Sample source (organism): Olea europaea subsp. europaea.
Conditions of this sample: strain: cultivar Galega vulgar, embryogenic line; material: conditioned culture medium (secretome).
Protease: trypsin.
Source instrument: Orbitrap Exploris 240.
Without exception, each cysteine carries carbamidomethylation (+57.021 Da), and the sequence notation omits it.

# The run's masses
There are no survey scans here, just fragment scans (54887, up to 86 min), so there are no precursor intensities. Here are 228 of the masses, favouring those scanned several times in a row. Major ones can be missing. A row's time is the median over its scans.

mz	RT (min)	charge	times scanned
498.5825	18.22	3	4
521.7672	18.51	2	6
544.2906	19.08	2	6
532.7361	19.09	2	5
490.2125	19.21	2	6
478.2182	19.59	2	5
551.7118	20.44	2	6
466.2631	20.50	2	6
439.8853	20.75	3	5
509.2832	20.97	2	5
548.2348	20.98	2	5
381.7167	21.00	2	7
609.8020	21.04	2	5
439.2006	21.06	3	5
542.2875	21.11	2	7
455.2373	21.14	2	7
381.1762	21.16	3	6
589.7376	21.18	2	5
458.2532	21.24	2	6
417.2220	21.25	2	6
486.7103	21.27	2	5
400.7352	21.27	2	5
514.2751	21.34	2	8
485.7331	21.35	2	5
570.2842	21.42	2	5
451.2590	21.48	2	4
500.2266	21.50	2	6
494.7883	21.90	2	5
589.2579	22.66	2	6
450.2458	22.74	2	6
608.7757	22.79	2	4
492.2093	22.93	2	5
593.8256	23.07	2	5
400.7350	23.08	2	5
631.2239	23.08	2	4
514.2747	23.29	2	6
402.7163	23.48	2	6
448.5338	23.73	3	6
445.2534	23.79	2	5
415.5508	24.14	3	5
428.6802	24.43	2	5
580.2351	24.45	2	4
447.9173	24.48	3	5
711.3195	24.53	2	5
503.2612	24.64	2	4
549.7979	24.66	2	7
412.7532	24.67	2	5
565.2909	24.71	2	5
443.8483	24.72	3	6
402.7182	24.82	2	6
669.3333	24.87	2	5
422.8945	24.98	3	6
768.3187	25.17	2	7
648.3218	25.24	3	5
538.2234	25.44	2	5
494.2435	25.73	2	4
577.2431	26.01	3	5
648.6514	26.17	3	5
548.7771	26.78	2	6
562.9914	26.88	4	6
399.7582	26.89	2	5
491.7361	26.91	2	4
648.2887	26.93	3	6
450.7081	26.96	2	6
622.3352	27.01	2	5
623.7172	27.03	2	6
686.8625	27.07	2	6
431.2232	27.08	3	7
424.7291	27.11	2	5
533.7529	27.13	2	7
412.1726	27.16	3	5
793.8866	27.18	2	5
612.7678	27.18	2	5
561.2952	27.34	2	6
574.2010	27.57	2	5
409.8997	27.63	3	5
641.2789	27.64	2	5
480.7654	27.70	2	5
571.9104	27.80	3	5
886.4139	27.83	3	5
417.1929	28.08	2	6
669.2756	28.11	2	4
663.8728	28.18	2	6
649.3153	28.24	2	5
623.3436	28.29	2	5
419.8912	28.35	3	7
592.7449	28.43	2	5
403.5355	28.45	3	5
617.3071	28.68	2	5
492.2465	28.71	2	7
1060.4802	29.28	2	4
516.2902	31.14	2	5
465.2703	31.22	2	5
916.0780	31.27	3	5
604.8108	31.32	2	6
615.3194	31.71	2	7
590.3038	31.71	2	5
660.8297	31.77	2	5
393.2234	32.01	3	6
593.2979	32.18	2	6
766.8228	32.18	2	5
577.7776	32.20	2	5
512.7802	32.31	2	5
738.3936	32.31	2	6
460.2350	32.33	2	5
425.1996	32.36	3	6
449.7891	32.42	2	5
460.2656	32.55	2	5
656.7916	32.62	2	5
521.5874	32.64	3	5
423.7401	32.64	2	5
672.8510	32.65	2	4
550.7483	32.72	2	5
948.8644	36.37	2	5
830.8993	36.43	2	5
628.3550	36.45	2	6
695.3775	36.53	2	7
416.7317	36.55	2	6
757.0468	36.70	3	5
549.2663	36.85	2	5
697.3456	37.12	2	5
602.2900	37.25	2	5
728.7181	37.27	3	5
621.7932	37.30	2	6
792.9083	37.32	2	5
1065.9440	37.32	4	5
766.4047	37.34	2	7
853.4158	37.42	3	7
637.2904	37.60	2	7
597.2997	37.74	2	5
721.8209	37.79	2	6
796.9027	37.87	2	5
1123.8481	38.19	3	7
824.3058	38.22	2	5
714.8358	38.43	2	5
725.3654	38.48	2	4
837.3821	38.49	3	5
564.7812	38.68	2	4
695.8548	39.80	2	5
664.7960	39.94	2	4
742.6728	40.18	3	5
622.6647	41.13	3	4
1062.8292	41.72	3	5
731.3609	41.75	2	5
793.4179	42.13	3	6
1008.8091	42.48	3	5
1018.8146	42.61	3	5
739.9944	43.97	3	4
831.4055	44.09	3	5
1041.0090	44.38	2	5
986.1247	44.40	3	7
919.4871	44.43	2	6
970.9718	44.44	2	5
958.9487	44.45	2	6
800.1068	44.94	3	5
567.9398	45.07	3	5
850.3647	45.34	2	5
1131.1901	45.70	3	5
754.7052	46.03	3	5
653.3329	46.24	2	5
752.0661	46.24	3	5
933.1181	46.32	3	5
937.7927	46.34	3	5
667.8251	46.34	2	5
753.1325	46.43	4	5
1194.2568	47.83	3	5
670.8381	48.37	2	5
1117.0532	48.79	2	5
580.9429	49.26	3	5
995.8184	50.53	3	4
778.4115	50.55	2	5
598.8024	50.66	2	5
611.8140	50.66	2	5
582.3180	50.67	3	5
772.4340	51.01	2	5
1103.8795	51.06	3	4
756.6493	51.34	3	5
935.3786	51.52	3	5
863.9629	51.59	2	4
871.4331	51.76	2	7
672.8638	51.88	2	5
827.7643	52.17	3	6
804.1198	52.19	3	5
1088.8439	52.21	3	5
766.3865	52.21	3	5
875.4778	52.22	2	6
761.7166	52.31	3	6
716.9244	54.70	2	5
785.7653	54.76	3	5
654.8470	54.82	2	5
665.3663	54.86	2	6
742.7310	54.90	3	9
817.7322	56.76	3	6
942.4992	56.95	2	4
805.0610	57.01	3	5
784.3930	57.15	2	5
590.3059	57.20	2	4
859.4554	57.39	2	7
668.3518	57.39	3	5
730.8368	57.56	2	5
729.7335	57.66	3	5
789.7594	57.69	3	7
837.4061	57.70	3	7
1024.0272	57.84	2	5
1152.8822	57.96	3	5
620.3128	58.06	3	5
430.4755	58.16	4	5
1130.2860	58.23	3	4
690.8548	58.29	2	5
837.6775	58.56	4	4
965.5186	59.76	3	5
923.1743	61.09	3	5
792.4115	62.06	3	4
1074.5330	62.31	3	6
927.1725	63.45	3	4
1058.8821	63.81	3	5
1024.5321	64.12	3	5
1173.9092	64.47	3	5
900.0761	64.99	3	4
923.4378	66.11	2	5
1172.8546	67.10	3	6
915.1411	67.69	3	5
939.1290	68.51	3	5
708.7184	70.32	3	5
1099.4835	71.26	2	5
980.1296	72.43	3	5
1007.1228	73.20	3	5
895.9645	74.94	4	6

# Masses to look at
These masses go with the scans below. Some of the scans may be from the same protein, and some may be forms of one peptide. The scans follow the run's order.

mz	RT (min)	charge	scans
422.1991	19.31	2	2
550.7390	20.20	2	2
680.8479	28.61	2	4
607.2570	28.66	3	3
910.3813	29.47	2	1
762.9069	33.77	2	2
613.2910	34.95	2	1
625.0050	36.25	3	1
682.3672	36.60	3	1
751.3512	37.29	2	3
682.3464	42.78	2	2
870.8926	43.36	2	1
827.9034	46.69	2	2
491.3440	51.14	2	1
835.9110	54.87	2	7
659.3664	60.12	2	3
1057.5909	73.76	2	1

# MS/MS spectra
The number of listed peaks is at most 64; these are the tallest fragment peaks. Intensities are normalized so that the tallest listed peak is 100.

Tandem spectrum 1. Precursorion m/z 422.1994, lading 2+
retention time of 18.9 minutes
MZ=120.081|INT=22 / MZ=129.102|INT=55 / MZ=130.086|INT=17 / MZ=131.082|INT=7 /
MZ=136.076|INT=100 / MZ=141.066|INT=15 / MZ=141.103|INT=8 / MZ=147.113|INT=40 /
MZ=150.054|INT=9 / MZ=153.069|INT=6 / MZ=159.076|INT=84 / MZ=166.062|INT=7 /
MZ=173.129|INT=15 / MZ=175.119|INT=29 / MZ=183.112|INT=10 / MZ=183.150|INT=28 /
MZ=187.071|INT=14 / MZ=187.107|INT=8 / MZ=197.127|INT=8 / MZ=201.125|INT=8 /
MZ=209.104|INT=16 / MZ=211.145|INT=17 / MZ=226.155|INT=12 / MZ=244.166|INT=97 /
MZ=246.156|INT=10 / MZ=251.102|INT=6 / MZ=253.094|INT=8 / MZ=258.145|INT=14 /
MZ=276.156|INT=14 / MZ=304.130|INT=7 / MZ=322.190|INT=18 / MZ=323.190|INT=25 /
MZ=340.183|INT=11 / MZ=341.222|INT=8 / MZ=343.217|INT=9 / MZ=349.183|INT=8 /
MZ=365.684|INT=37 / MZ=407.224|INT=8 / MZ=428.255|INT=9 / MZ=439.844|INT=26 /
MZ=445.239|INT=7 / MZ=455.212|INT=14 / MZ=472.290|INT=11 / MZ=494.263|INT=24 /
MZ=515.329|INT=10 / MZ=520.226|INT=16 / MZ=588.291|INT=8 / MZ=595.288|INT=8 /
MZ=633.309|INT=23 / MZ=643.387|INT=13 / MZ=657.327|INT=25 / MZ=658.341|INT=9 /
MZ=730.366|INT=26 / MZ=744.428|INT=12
Suggested sequence: DAYSYPK
Estimated probability: 99%
Alternative assignments: none
Fragment assignments:
129.10 → y1-H2O
130.09 → y1-NH3
136.08 → immonium Y
147.11 → y1
159.08 → a2
187.07 → b2
226.16 → y2-H2O
244.17 → y2
407.22 → y3
494.26 → y4
657.33 → y5

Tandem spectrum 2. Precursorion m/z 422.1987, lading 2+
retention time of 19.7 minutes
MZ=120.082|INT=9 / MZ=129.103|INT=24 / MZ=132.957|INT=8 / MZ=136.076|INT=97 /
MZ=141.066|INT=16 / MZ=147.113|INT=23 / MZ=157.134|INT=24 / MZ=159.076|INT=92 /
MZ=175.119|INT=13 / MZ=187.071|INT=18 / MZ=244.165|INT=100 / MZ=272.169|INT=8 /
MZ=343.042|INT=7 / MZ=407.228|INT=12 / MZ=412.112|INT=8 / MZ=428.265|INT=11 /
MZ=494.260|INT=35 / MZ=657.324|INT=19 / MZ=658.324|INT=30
Same precursor as scan 1. Recurring here: that scan's b2, y1, y2, y3, y4 and y5.
Suggested sequence: DAYSYPK
Estimated probability: 99%
Alternative assignments: none
Fragment assignments:
129.10 → y1-H2O
136.08 → immonium Y
147.11 → y1
159.08 → a2
187.07 → b2
244.17 → y2
407.23 → y3
494.26 → y4
657.32 → y5

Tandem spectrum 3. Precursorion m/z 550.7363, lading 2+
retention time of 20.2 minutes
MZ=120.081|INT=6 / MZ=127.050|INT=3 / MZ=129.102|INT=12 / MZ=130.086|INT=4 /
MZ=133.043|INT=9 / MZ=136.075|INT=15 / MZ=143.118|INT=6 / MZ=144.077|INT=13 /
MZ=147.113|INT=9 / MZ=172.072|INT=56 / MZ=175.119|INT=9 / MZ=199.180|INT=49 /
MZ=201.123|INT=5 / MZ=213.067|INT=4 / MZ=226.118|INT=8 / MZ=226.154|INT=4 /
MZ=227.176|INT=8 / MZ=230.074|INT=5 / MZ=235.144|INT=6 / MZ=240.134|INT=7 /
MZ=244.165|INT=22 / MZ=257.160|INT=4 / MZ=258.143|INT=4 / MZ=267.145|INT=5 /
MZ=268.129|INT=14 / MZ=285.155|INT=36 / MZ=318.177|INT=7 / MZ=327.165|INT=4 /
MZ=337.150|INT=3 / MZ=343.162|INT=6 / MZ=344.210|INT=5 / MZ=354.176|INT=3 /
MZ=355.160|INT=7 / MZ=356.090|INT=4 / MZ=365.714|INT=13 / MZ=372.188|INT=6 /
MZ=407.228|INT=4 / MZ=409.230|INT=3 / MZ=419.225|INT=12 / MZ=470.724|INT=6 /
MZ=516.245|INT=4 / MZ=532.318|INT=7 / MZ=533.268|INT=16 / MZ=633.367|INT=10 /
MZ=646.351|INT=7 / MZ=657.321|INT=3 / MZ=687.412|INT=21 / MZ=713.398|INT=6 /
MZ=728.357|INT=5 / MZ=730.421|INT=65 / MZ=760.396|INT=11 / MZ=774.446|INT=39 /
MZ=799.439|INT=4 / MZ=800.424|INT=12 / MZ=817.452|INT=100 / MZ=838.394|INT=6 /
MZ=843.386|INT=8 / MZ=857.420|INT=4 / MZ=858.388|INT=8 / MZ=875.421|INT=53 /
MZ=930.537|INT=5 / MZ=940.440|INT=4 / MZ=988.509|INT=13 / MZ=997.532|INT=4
Relative to scan 1, this peptide measures about 257.07 Da heavier. Recurring here: that scan's y1, y2, y3 and y5.
Suggested sequence: CPDAYSYPK
Estimated probability: 90%
Alternative assignments: none
Fragment assignments:
129.10 → y1-H2O
130.09 → y1-NH3
133.04 → a1
136.08 → immonium Y
147.11 → y1
226.15 → y2-H2O
244.17 → y2
407.23 → y3
470.72 → y8²⁺
657.32 → y5
728.36 → y6
843.39 → y7
940.44 → y8

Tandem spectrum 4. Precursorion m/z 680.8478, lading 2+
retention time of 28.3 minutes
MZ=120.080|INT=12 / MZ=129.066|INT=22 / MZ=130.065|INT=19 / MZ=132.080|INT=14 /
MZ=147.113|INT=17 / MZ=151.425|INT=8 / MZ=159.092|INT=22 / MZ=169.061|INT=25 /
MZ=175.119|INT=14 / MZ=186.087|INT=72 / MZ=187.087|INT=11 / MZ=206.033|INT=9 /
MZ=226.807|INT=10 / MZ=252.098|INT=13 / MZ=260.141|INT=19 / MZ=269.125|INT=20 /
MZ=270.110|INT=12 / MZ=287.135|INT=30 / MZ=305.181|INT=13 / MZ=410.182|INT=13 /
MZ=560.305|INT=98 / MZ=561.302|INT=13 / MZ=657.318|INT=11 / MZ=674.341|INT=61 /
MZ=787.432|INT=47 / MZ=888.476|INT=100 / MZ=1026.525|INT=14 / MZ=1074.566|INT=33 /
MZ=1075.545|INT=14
Suggested sequence: GQTWTINPSAGTK
Estimated probability: 99%
Alternative assignments: none
Fragment assignments:
129.07 → internal AG
147.11 → y1
159.09 → immonium W
169.06 → b2-NH3
186.09 → b2
269.13 → b3-H2O
270.11 → b3-NH3
287.14 → b3
305.18 → y3
560.31 → y6
657.32 → y7-NH3
674.34 → y7
787.43 → y8
888.48 → y9
1074.57 → y10

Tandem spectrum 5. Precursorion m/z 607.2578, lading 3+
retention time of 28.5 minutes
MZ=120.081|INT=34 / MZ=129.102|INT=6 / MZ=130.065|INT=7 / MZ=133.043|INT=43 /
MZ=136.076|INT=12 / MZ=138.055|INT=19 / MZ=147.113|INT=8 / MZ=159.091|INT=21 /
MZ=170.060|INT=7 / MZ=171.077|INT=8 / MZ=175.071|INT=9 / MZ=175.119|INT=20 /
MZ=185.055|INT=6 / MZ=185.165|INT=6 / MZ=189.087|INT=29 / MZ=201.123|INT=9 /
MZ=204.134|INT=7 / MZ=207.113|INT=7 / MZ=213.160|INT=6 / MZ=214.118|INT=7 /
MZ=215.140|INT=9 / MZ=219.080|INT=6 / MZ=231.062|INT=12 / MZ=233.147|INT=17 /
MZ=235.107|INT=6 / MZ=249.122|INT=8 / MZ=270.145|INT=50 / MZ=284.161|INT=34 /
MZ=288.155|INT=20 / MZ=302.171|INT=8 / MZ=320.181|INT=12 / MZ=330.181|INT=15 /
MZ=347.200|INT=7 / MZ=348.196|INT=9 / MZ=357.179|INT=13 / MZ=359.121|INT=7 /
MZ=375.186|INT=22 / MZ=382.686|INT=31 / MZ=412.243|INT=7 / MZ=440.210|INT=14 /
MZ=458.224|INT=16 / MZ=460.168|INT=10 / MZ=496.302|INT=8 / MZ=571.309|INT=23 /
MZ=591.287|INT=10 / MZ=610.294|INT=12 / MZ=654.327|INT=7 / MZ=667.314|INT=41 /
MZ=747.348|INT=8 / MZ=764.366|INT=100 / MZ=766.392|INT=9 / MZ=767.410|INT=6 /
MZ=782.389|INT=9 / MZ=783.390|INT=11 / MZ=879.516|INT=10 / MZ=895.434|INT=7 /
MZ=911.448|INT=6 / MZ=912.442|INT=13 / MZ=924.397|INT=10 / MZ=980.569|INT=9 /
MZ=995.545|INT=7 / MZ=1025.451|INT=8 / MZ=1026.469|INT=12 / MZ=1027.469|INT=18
Suggested sequence: DDQTSTFTCPGGTNYR
Estimated probability: 99%
Alternative assignments: none
Fragment assignments:
120.08 → immonium F
133.04 → immonium C(cam)
136.08 → immonium Y
175.12 → y1
231.06 → b2
359.12 → b3
382.69 → y7²⁺
460.17 → b4
610.29 → y5
667.31 → y6
747.35 → y7-NH3
764.37 → y7
924.40 → y8
1025.45 → y9

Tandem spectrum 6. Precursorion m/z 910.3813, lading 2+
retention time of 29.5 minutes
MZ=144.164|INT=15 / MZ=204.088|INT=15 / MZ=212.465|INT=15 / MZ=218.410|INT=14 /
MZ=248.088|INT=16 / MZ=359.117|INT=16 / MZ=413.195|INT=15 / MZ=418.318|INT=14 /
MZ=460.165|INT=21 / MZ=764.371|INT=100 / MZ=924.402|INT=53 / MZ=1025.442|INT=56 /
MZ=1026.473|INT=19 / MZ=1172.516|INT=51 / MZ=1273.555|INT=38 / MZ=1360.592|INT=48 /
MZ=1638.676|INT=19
The same neutral mass as scan 5, in a different charge state. The peaks in common include scan 5's b3, b4, y7, y8 and y9.
Suggested sequence: DDQTSTFTCPGGTNYR
Estimated probability: 90%
Alternative assignments: none
Fragment assignments:
359.12 → b3
460.17 → b4
764.37 → y7
924.40 → y8
1025.44 → y9
1172.52 → y10
1273.56 → y11
1360.59 → y12

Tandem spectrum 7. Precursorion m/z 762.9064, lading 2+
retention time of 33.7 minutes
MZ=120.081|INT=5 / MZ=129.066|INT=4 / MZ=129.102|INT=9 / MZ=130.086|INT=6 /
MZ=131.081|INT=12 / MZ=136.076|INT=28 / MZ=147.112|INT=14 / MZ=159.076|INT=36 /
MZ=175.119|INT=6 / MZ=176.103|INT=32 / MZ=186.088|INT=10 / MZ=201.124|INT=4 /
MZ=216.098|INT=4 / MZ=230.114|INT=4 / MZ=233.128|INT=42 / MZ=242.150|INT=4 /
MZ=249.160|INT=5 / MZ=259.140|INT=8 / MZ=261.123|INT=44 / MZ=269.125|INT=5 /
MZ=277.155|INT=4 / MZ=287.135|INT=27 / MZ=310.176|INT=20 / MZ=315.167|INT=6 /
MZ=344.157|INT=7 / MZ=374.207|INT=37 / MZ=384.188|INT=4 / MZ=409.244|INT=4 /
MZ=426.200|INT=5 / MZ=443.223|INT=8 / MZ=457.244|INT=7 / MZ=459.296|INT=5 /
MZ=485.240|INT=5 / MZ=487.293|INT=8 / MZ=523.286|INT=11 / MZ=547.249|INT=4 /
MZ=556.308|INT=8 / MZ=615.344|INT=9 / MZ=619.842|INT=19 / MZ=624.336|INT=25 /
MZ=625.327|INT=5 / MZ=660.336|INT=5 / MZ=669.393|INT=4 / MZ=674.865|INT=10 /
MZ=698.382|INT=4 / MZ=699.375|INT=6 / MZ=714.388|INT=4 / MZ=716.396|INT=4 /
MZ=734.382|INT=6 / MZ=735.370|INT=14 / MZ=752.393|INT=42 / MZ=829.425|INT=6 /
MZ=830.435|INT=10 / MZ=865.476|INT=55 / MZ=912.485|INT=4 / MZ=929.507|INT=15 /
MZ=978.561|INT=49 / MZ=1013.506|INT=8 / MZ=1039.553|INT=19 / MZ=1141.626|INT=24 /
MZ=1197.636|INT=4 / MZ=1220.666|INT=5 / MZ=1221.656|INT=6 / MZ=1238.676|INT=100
Suggested sequence: TGQPYLIQTNVYK
Estimated probability: 99%
Alternative assignments: none
Fragment assignments:
129.10 → y1-H2O
130.09 → y1-NH3
131.08 → a2
136.08 → immonium Y
147.11 → y1
159.08 → b2
186.09 → internal GQ
216.10 → internal TN
230.11 → internal QT
233.13 → internal PY-CO
242.15 → internal IQ
249.16 → internal YL-CO
259.14 → a3
261.12 → internal PY
269.13 → b3-H2O
277.16 → internal YL
287.14 → b3
310.18 → y2
315.17 → internal TNV
344.16 → internal QTN
374.21 → internal PYL
384.19 → b4
409.24 → y3
443.22 → internal QTNV
487.29 → internal PYLI
523.29 → y4
547.25 → b5
619.84 → y10²⁺
624.34 → y5
660.34 → b6
674.87 → y11-H2O²⁺
716.40 → internal PYLIQT
734.38 → y6-H2O
735.37 → y6-NH3
752.39 → y6
865.48 → y7
978.56 → y8
1141.63 → y9
1220.67 → y10-H2O
1221.66 → y10-NH3
1238.68 → y10

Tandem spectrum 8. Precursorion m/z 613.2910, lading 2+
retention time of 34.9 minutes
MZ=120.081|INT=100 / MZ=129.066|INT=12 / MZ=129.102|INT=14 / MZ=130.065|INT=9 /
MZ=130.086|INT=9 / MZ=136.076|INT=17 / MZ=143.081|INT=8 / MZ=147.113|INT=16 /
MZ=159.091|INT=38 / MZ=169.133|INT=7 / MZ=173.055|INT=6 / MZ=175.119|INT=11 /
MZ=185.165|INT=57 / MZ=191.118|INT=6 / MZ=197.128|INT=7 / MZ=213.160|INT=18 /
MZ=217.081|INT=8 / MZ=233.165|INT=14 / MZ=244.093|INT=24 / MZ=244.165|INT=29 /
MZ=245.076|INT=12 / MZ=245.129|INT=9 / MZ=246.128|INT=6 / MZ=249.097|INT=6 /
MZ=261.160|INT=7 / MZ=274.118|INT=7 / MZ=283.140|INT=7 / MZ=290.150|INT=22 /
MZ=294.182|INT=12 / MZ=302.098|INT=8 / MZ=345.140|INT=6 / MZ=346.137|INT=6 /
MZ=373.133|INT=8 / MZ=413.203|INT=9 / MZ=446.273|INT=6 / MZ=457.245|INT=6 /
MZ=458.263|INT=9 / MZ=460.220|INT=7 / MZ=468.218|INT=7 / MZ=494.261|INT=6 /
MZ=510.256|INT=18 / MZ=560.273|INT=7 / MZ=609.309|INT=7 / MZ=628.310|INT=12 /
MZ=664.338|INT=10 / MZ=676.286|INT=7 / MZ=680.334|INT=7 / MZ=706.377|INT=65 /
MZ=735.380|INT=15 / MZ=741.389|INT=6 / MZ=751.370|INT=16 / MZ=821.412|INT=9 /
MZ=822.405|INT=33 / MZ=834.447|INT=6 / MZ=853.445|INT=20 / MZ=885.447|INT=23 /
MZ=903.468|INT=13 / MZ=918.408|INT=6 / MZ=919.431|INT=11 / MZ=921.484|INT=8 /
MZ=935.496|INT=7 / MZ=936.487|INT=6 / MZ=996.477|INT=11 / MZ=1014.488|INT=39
Suggested sequence: AGDEFPVSEFK
Estimated probability: 99%
Alternative assignments: none
Fragment assignments:
120.08 → immonium F
129.07 → b2
129.10 → y1-H2O
130.09 → y1-NH3
147.11 → y1
244.09 → b3
294.18 → y2
302.10 → internal GDE
345.14 → a4
373.13 → b4
413.20 → internal PVSE
510.26 → y4
560.27 → internal PVSEF
706.38 → y6
853.45 → y7

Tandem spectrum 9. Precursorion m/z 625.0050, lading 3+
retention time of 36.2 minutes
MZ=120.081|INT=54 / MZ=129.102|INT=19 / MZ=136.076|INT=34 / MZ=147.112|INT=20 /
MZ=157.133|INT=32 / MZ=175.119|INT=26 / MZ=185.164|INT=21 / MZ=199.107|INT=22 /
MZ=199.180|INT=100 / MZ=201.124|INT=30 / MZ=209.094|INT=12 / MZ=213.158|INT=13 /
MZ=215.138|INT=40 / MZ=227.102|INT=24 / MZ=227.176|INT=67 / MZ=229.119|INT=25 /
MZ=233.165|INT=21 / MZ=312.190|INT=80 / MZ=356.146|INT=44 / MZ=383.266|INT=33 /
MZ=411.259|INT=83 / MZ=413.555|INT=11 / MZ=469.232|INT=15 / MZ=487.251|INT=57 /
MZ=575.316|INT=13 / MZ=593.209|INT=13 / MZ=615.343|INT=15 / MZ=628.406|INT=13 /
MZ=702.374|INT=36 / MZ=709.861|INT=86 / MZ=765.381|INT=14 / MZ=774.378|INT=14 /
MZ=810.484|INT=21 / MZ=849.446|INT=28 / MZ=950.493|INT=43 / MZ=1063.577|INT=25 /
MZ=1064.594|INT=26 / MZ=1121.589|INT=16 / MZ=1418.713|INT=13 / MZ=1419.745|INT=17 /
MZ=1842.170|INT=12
Suggested sequence: ILVEPEELTFSKPNEK
Estimated probability: 99%
Alternative assignments: none
Fragment assignments:
120.08 → immonium F
129.10 → y1-H2O
147.11 → y1
185.16 → internal LV-CO
199.11 → internal EP-CO
199.18 → a2
201.12 → internal VE-CO
209.09 → internal EP-H2O
213.16 → internal LV
215.14 → internal LT
227.10 → internal EP
227.18 → b2
229.12 → internal VE
356.15 → internal EPE
469.23 → internal PEEL
487.25 → y4
615.34 → y5
702.37 → y6
709.86 → y12²⁺
765.38 → y13-H2O²⁺
774.38 → y13²⁺
849.45 → y7
950.49 → y8
1063.58 → y9
1418.71 → y12

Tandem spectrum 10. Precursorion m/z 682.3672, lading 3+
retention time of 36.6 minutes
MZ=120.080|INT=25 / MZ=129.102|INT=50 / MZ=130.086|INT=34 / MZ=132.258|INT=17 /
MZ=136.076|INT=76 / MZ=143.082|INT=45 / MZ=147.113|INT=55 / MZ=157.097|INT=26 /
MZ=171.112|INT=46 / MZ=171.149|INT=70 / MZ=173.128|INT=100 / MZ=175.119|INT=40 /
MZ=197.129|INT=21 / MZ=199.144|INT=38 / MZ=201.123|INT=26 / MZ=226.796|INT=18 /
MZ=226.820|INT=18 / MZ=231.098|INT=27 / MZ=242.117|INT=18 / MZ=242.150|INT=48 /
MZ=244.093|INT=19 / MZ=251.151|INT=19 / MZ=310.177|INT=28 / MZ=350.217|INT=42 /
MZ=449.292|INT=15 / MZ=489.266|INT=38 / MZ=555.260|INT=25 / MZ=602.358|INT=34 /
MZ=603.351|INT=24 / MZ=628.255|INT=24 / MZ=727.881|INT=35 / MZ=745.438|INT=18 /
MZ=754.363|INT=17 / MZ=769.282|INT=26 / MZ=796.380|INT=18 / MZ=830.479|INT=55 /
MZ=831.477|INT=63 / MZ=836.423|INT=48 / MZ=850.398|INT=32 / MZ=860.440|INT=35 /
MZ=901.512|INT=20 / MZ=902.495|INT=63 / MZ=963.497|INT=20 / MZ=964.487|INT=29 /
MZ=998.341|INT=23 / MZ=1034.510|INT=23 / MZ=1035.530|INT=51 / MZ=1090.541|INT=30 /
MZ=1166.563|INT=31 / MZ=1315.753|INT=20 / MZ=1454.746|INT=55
Suggested sequence: AAVVLHPGPITEEEINEVK
Estimated probability: 99%
Alternative assignments: none
Fragment assignments:
129.10 → y1-H2O
130.09 → y1-NH3
143.08 → b2
147.11 → y1
242.15 → b3
350.22 → internal VLH
449.29 → internal VVLH
489.27 → y4
602.36 → y5
727.88 → y13²⁺
745.44 → b8
860.44 → y7
902.50 → y16²⁺
1090.54 → y9
1454.75 → y13

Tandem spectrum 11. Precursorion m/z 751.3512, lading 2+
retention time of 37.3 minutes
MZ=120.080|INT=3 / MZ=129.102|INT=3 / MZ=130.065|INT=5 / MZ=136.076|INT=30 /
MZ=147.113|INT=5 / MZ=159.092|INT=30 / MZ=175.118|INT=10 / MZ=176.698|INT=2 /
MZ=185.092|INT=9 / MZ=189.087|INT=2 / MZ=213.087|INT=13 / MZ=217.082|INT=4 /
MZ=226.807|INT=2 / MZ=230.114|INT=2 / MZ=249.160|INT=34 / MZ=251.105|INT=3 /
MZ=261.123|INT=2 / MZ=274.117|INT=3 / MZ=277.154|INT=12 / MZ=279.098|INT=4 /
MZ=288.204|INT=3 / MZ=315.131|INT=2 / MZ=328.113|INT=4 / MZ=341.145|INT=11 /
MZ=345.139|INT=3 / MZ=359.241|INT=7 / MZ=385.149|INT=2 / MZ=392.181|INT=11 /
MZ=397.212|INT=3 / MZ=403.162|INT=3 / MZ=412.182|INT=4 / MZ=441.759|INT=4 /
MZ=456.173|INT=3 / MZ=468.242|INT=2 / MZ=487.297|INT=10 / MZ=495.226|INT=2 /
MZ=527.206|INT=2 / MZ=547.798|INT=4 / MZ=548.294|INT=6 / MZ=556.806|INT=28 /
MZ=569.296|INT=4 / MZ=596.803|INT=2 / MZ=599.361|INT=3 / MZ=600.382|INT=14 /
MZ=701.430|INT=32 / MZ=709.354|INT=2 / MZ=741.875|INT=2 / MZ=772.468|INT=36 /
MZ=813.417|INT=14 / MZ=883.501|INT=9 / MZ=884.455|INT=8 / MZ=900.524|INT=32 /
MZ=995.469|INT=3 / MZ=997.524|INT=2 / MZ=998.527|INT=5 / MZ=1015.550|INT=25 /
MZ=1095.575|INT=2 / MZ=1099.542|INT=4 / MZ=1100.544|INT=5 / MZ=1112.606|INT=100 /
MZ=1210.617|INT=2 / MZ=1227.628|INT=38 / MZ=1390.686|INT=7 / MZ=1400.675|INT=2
Suggested sequence: TDWSQAPFTASYK
Estimated probability: 99%
Alternative assignments: none
Fragment assignments:
120.08 → immonium F
129.10 → y1-H2O
136.08 → immonium Y
147.11 → y1
159.09 → immonium W
189.09 → a2
217.08 → b2
385.15 → b3-H2O
397.21 → y3
403.16 → b3
468.24 → y4
569.30 → y5
813.42 → y7
884.46 → y8
995.47 → y9-NH3
1099.54 → y10
1100.54 → y10+i
1400.68 → y12

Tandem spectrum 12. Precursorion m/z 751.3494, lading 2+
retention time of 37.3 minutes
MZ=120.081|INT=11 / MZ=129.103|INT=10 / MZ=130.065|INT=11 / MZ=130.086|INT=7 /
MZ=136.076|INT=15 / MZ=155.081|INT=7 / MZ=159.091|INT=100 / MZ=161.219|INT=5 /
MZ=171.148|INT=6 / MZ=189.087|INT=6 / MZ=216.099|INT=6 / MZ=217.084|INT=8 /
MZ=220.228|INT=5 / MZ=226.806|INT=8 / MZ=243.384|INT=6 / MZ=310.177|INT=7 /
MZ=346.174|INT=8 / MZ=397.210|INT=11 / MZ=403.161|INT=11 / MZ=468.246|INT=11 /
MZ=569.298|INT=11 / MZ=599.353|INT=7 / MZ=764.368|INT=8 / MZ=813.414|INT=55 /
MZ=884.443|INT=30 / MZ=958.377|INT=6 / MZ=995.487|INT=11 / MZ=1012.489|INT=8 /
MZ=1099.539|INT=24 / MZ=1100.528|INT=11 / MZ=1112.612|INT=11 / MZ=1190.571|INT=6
The same precursor as scan 11 and at about the same time. Shared peaks include that scan's b2, b3, y3, y4, y5, y7, y8 and y10.
Suggested sequence: TDWSQAPFTASYK
Estimated probability: 99%
Alternative assignments: none
Fragment assignments:
120.08 → immonium F
129.10 → y1-H2O
130.09 → y1-NH3
136.08 → immonium Y
159.09 → immonium W
189.09 → a2
216.10 → internal SQ
217.08 → b2
310.18 → y2
346.17 → internal PFT
397.21 → y3
403.16 → b3
468.25 → y4
569.30 → y5
813.41 → y7
884.44 → y8
995.49 → y9-NH3
1099.54 → y10

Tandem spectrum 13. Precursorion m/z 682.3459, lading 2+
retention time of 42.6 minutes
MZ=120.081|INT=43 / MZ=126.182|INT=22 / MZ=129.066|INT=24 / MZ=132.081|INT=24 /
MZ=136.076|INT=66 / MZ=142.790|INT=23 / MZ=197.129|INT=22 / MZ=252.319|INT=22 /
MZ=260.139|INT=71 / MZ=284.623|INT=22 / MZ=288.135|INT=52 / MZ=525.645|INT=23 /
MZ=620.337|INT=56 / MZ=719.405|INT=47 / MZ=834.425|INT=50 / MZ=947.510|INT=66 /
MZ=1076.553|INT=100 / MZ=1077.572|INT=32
Suggested sequence: TWELDVGTLSSR
Estimated probability: 90%
Alternative assignments: none
Fragment assignments:
260.14 → a2
288.14 → b2
620.34 → y6
719.41 → y7
834.43 → y8
947.51 → y9
1076.55 → y10

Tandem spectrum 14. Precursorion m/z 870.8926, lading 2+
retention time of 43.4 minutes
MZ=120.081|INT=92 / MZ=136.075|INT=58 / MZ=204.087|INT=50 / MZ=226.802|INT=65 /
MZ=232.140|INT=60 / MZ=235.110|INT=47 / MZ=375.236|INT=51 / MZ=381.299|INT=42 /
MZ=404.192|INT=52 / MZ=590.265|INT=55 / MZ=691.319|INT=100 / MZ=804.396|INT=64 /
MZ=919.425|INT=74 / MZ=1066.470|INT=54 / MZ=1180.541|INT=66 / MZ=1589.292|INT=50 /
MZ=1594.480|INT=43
Suggested sequence: GNFNQNFDITWGDGR
Estimated probability: 99%
Alternative assignments: none
Fragment assignments:
120.08 → immonium F
232.14 → y2
404.19 → y4
590.27 → y5
691.32 → y6
804.40 → y7
919.43 → y8
1180.54 → y10

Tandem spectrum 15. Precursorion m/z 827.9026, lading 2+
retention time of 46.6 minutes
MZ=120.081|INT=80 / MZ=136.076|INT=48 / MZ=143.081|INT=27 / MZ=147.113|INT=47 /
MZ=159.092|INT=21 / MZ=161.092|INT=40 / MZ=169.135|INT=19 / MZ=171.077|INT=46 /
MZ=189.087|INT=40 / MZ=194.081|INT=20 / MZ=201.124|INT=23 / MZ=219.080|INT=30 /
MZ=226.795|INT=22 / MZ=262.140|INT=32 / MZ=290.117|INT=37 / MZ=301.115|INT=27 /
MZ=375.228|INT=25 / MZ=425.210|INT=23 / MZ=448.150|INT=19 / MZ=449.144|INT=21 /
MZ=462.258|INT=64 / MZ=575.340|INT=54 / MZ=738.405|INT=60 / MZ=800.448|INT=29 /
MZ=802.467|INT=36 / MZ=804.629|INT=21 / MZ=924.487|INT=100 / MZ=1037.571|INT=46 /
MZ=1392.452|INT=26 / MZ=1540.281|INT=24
Suggested sequence: TSEDGQIWYLSLDK
Estimated probability: 99%
Alternative assignments: none
Fragment assignments:
136.08 → immonium Y
147.11 → y1
159.09 → immonium W
161.09 → a2
171.08 → b2-H2O
189.09 → b2
201.12 → internal LS
262.14 → y2
301.12 → internal DGQ
375.23 → y3
462.26 → y4
575.34 → y5
738.41 → y6
924.49 → y7
1037.57 → y8

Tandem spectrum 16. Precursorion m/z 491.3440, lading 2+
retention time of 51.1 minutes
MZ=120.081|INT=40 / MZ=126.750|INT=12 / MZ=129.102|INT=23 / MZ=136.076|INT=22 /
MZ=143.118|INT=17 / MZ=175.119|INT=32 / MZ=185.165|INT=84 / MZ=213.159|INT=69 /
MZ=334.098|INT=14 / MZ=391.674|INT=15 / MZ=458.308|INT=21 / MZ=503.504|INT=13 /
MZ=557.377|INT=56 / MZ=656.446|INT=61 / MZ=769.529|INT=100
Suggested sequence: LVIVGVLIR
Estimated probability: 65%
Alternative assignments: LVIVVLAVR, probability 25%
Fragment assignments, taking the likeliest candidate:
175.12 → y1
185.17 → a2
213.16 → b2
557.38 → y5
656.45 → y6
769.53 → y7

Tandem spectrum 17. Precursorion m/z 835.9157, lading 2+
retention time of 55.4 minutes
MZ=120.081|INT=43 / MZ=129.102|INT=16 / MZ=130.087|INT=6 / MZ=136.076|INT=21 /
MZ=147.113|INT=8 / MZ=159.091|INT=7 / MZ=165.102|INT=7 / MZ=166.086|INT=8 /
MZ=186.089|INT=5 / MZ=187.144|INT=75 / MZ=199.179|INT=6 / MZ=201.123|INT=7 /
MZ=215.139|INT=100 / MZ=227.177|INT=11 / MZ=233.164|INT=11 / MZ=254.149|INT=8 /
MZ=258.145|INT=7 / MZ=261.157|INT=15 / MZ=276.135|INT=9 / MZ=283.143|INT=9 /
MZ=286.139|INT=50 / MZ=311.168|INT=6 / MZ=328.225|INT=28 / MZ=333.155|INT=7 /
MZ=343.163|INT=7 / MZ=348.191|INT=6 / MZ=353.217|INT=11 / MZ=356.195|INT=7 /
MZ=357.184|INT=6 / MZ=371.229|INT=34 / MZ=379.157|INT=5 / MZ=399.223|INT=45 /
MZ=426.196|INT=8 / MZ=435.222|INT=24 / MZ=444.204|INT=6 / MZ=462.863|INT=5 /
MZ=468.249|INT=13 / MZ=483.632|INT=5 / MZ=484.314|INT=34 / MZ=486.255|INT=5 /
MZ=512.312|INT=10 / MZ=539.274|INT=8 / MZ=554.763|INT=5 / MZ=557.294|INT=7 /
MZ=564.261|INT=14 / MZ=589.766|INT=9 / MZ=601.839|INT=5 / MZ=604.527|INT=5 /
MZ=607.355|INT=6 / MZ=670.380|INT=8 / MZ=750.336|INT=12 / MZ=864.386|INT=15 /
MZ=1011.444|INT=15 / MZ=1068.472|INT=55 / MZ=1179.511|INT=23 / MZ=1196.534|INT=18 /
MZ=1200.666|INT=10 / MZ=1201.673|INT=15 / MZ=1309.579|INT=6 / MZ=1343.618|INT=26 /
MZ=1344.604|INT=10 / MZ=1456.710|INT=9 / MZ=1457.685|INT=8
Suggested sequence: LTIDNTSQYSISNSK
Estimated probability: 75%
Alternative assignments: another sequence or form, probability 25%
Fragment assignments:
129.10 → y1-H2O
130.09 → y1-NH3
136.08 → immonium Y
147.11 → y1
187.14 → a2
215.14 → b2
328.23 → b3
343.16 → internal IDN
348.19 → y3
435.22 → y4
539.27 → b5-H2O
557.29 → b5
1343.62 → y12
1456.71 → y13

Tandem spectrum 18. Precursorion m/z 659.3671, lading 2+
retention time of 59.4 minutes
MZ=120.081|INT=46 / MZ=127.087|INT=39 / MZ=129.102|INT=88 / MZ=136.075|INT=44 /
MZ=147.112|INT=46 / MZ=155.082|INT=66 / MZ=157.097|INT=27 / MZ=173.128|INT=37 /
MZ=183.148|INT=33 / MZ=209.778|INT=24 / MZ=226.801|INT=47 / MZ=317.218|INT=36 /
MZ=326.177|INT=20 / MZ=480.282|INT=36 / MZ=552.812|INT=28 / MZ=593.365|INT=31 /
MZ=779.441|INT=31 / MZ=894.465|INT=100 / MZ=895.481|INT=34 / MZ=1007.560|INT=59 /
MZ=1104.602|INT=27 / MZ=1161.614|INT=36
Suggested sequence: GVGPLDWLYGIK
Estimated probability: 99%
Alternative assignments: none
Fragment assignments:
127.09 → internal GP-CO
129.10 → a2
136.08 → immonium Y
147.11 → y1
155.08 → internal GP
157.10 → b2
317.22 → y3
480.28 → y4
552.81 → y9²⁺
593.37 → y5
779.44 → y6
894.47 → y7
1007.56 → y8
1104.60 → y9
1161.61 → y10

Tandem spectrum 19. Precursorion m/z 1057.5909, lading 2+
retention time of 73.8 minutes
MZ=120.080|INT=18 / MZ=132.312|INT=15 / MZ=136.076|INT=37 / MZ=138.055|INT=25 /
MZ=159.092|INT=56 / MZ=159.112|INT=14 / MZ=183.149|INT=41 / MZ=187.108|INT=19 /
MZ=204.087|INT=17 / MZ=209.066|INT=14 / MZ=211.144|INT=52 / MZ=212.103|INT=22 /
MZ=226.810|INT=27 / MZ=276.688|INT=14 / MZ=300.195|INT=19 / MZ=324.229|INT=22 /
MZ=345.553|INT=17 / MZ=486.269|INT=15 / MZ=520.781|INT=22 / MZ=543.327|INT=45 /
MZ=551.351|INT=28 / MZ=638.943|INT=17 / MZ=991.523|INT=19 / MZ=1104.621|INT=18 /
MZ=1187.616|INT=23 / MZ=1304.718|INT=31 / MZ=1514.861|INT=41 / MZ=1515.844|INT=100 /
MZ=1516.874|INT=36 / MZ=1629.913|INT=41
Suggested sequence: SVLWNPISIIFSVDGTPIR
Estimated probability: 90%
Alternative assignments: none
Fragment assignments:
120.08 → immonium F
159.09 → immonium W
159.11 → a2
187.11 → b2
300.20 → b3
486.27 → b4
543.33 → y5
991.52 → y9
1104.62 → y10
1304.72 → y12
1514.86 → y14

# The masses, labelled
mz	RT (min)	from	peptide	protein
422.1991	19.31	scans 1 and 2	DAYSYPK	Thaumatin (A0A8S0RX68)
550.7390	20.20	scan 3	CPDAYSYPK	Thaumatin (A0A8S0RX68)
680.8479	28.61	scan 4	GQTWTINPSAGTK	Thaumatin (A0A8S0RX68)
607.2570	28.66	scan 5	DDQTSTFTCPGGTNYR	Thaumatin (A0A8S0RX68)
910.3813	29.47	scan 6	DDQTSTFTCPGGTNYR	Thaumatin (A0A8S0RX68)
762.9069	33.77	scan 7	TGQPYLIQTNVYK	Xyloglucan endotransglucosylase/hydrolase (A0A8S0V9L1)
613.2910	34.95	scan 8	AGDEFPVSEFK	Uncharacterized protein LOC111374345 (A0A8S0PHE8)
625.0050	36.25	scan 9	ILVEPEELTFSKPNEK	Subtilisin-like protease (A0A8S0PGG7)
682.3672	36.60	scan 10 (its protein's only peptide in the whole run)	AAVVLHPGPITEEEINEVK	Endo-1,3 1,4-beta-D-glucanase-like (A0A8S0PAQ8) (rests on one peptide)
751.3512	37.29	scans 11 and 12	TDWSQAPFTASYK	Xyloglucan endotransglucosylase/hydrolase (A0A8S0PAZ2)
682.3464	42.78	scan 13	TWELDVGTLSSR	Uncharacterized protein LOC111374345 (A0A8S0PHE8)
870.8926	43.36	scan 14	GNFNQNFDITWGDGR	Xyloglucan endotransglucosylase/hydrolase (A0A8S0PAZ2)
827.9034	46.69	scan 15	TSEDGQIWYLSLDK	Xyloglucan endotransglucosylase/hydrolase (A0A8S0V9L1)
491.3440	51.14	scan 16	LVIVGVLIR (uncertain)	-
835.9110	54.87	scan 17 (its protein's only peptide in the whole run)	LTIDNTSQYSISNSK (uncertain)	Disease resistance RPP13-like (A0A8S0SD60), if the peptide is right (rests on one peptide)
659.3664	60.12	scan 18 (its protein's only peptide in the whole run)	GVGPLDWLYGIK	non-specific serine/threonine protein kinase (A0A8S0R4I2) (rests on one peptide)
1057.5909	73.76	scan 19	SVLWNPISIIFSVDGTPIR	Xyloglucan endotransglucosylase/hydrolase (A0A8S0PAZ2)

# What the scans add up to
- Scans 1, 2, 3, 4, 5 and 6: 4 peptides of Thaumatin (OLEA9_A095209, A0A8S0RX68). These scans cover residues 54-66 and 198-222 of its 227 residues.
- Scans 7 and 15: 2 peptides of Xyloglucan endotransglucosylase/hydrolase (OLEA9_A031528, A0A8S0V9L1). These scans cover residues 45-58 and 117-129 of its 295 residues.
- Scans 8 and 13: 2 peptides of Uncharacterized protein LOC111374345 (OLEA9_A001395, A0A8S0PHE8). These scans cover residues 108-118 and 445-456 of its 717 residues.
- Scans 11, 12, 14 and 19: 3 peptides of Xyloglucan endotransglucosylase/hydrolase (OLEA9_A104762, A0A8S0PAZ2). These scans cover residues 17-31, 139-157 and 196-208 of its 278 residues.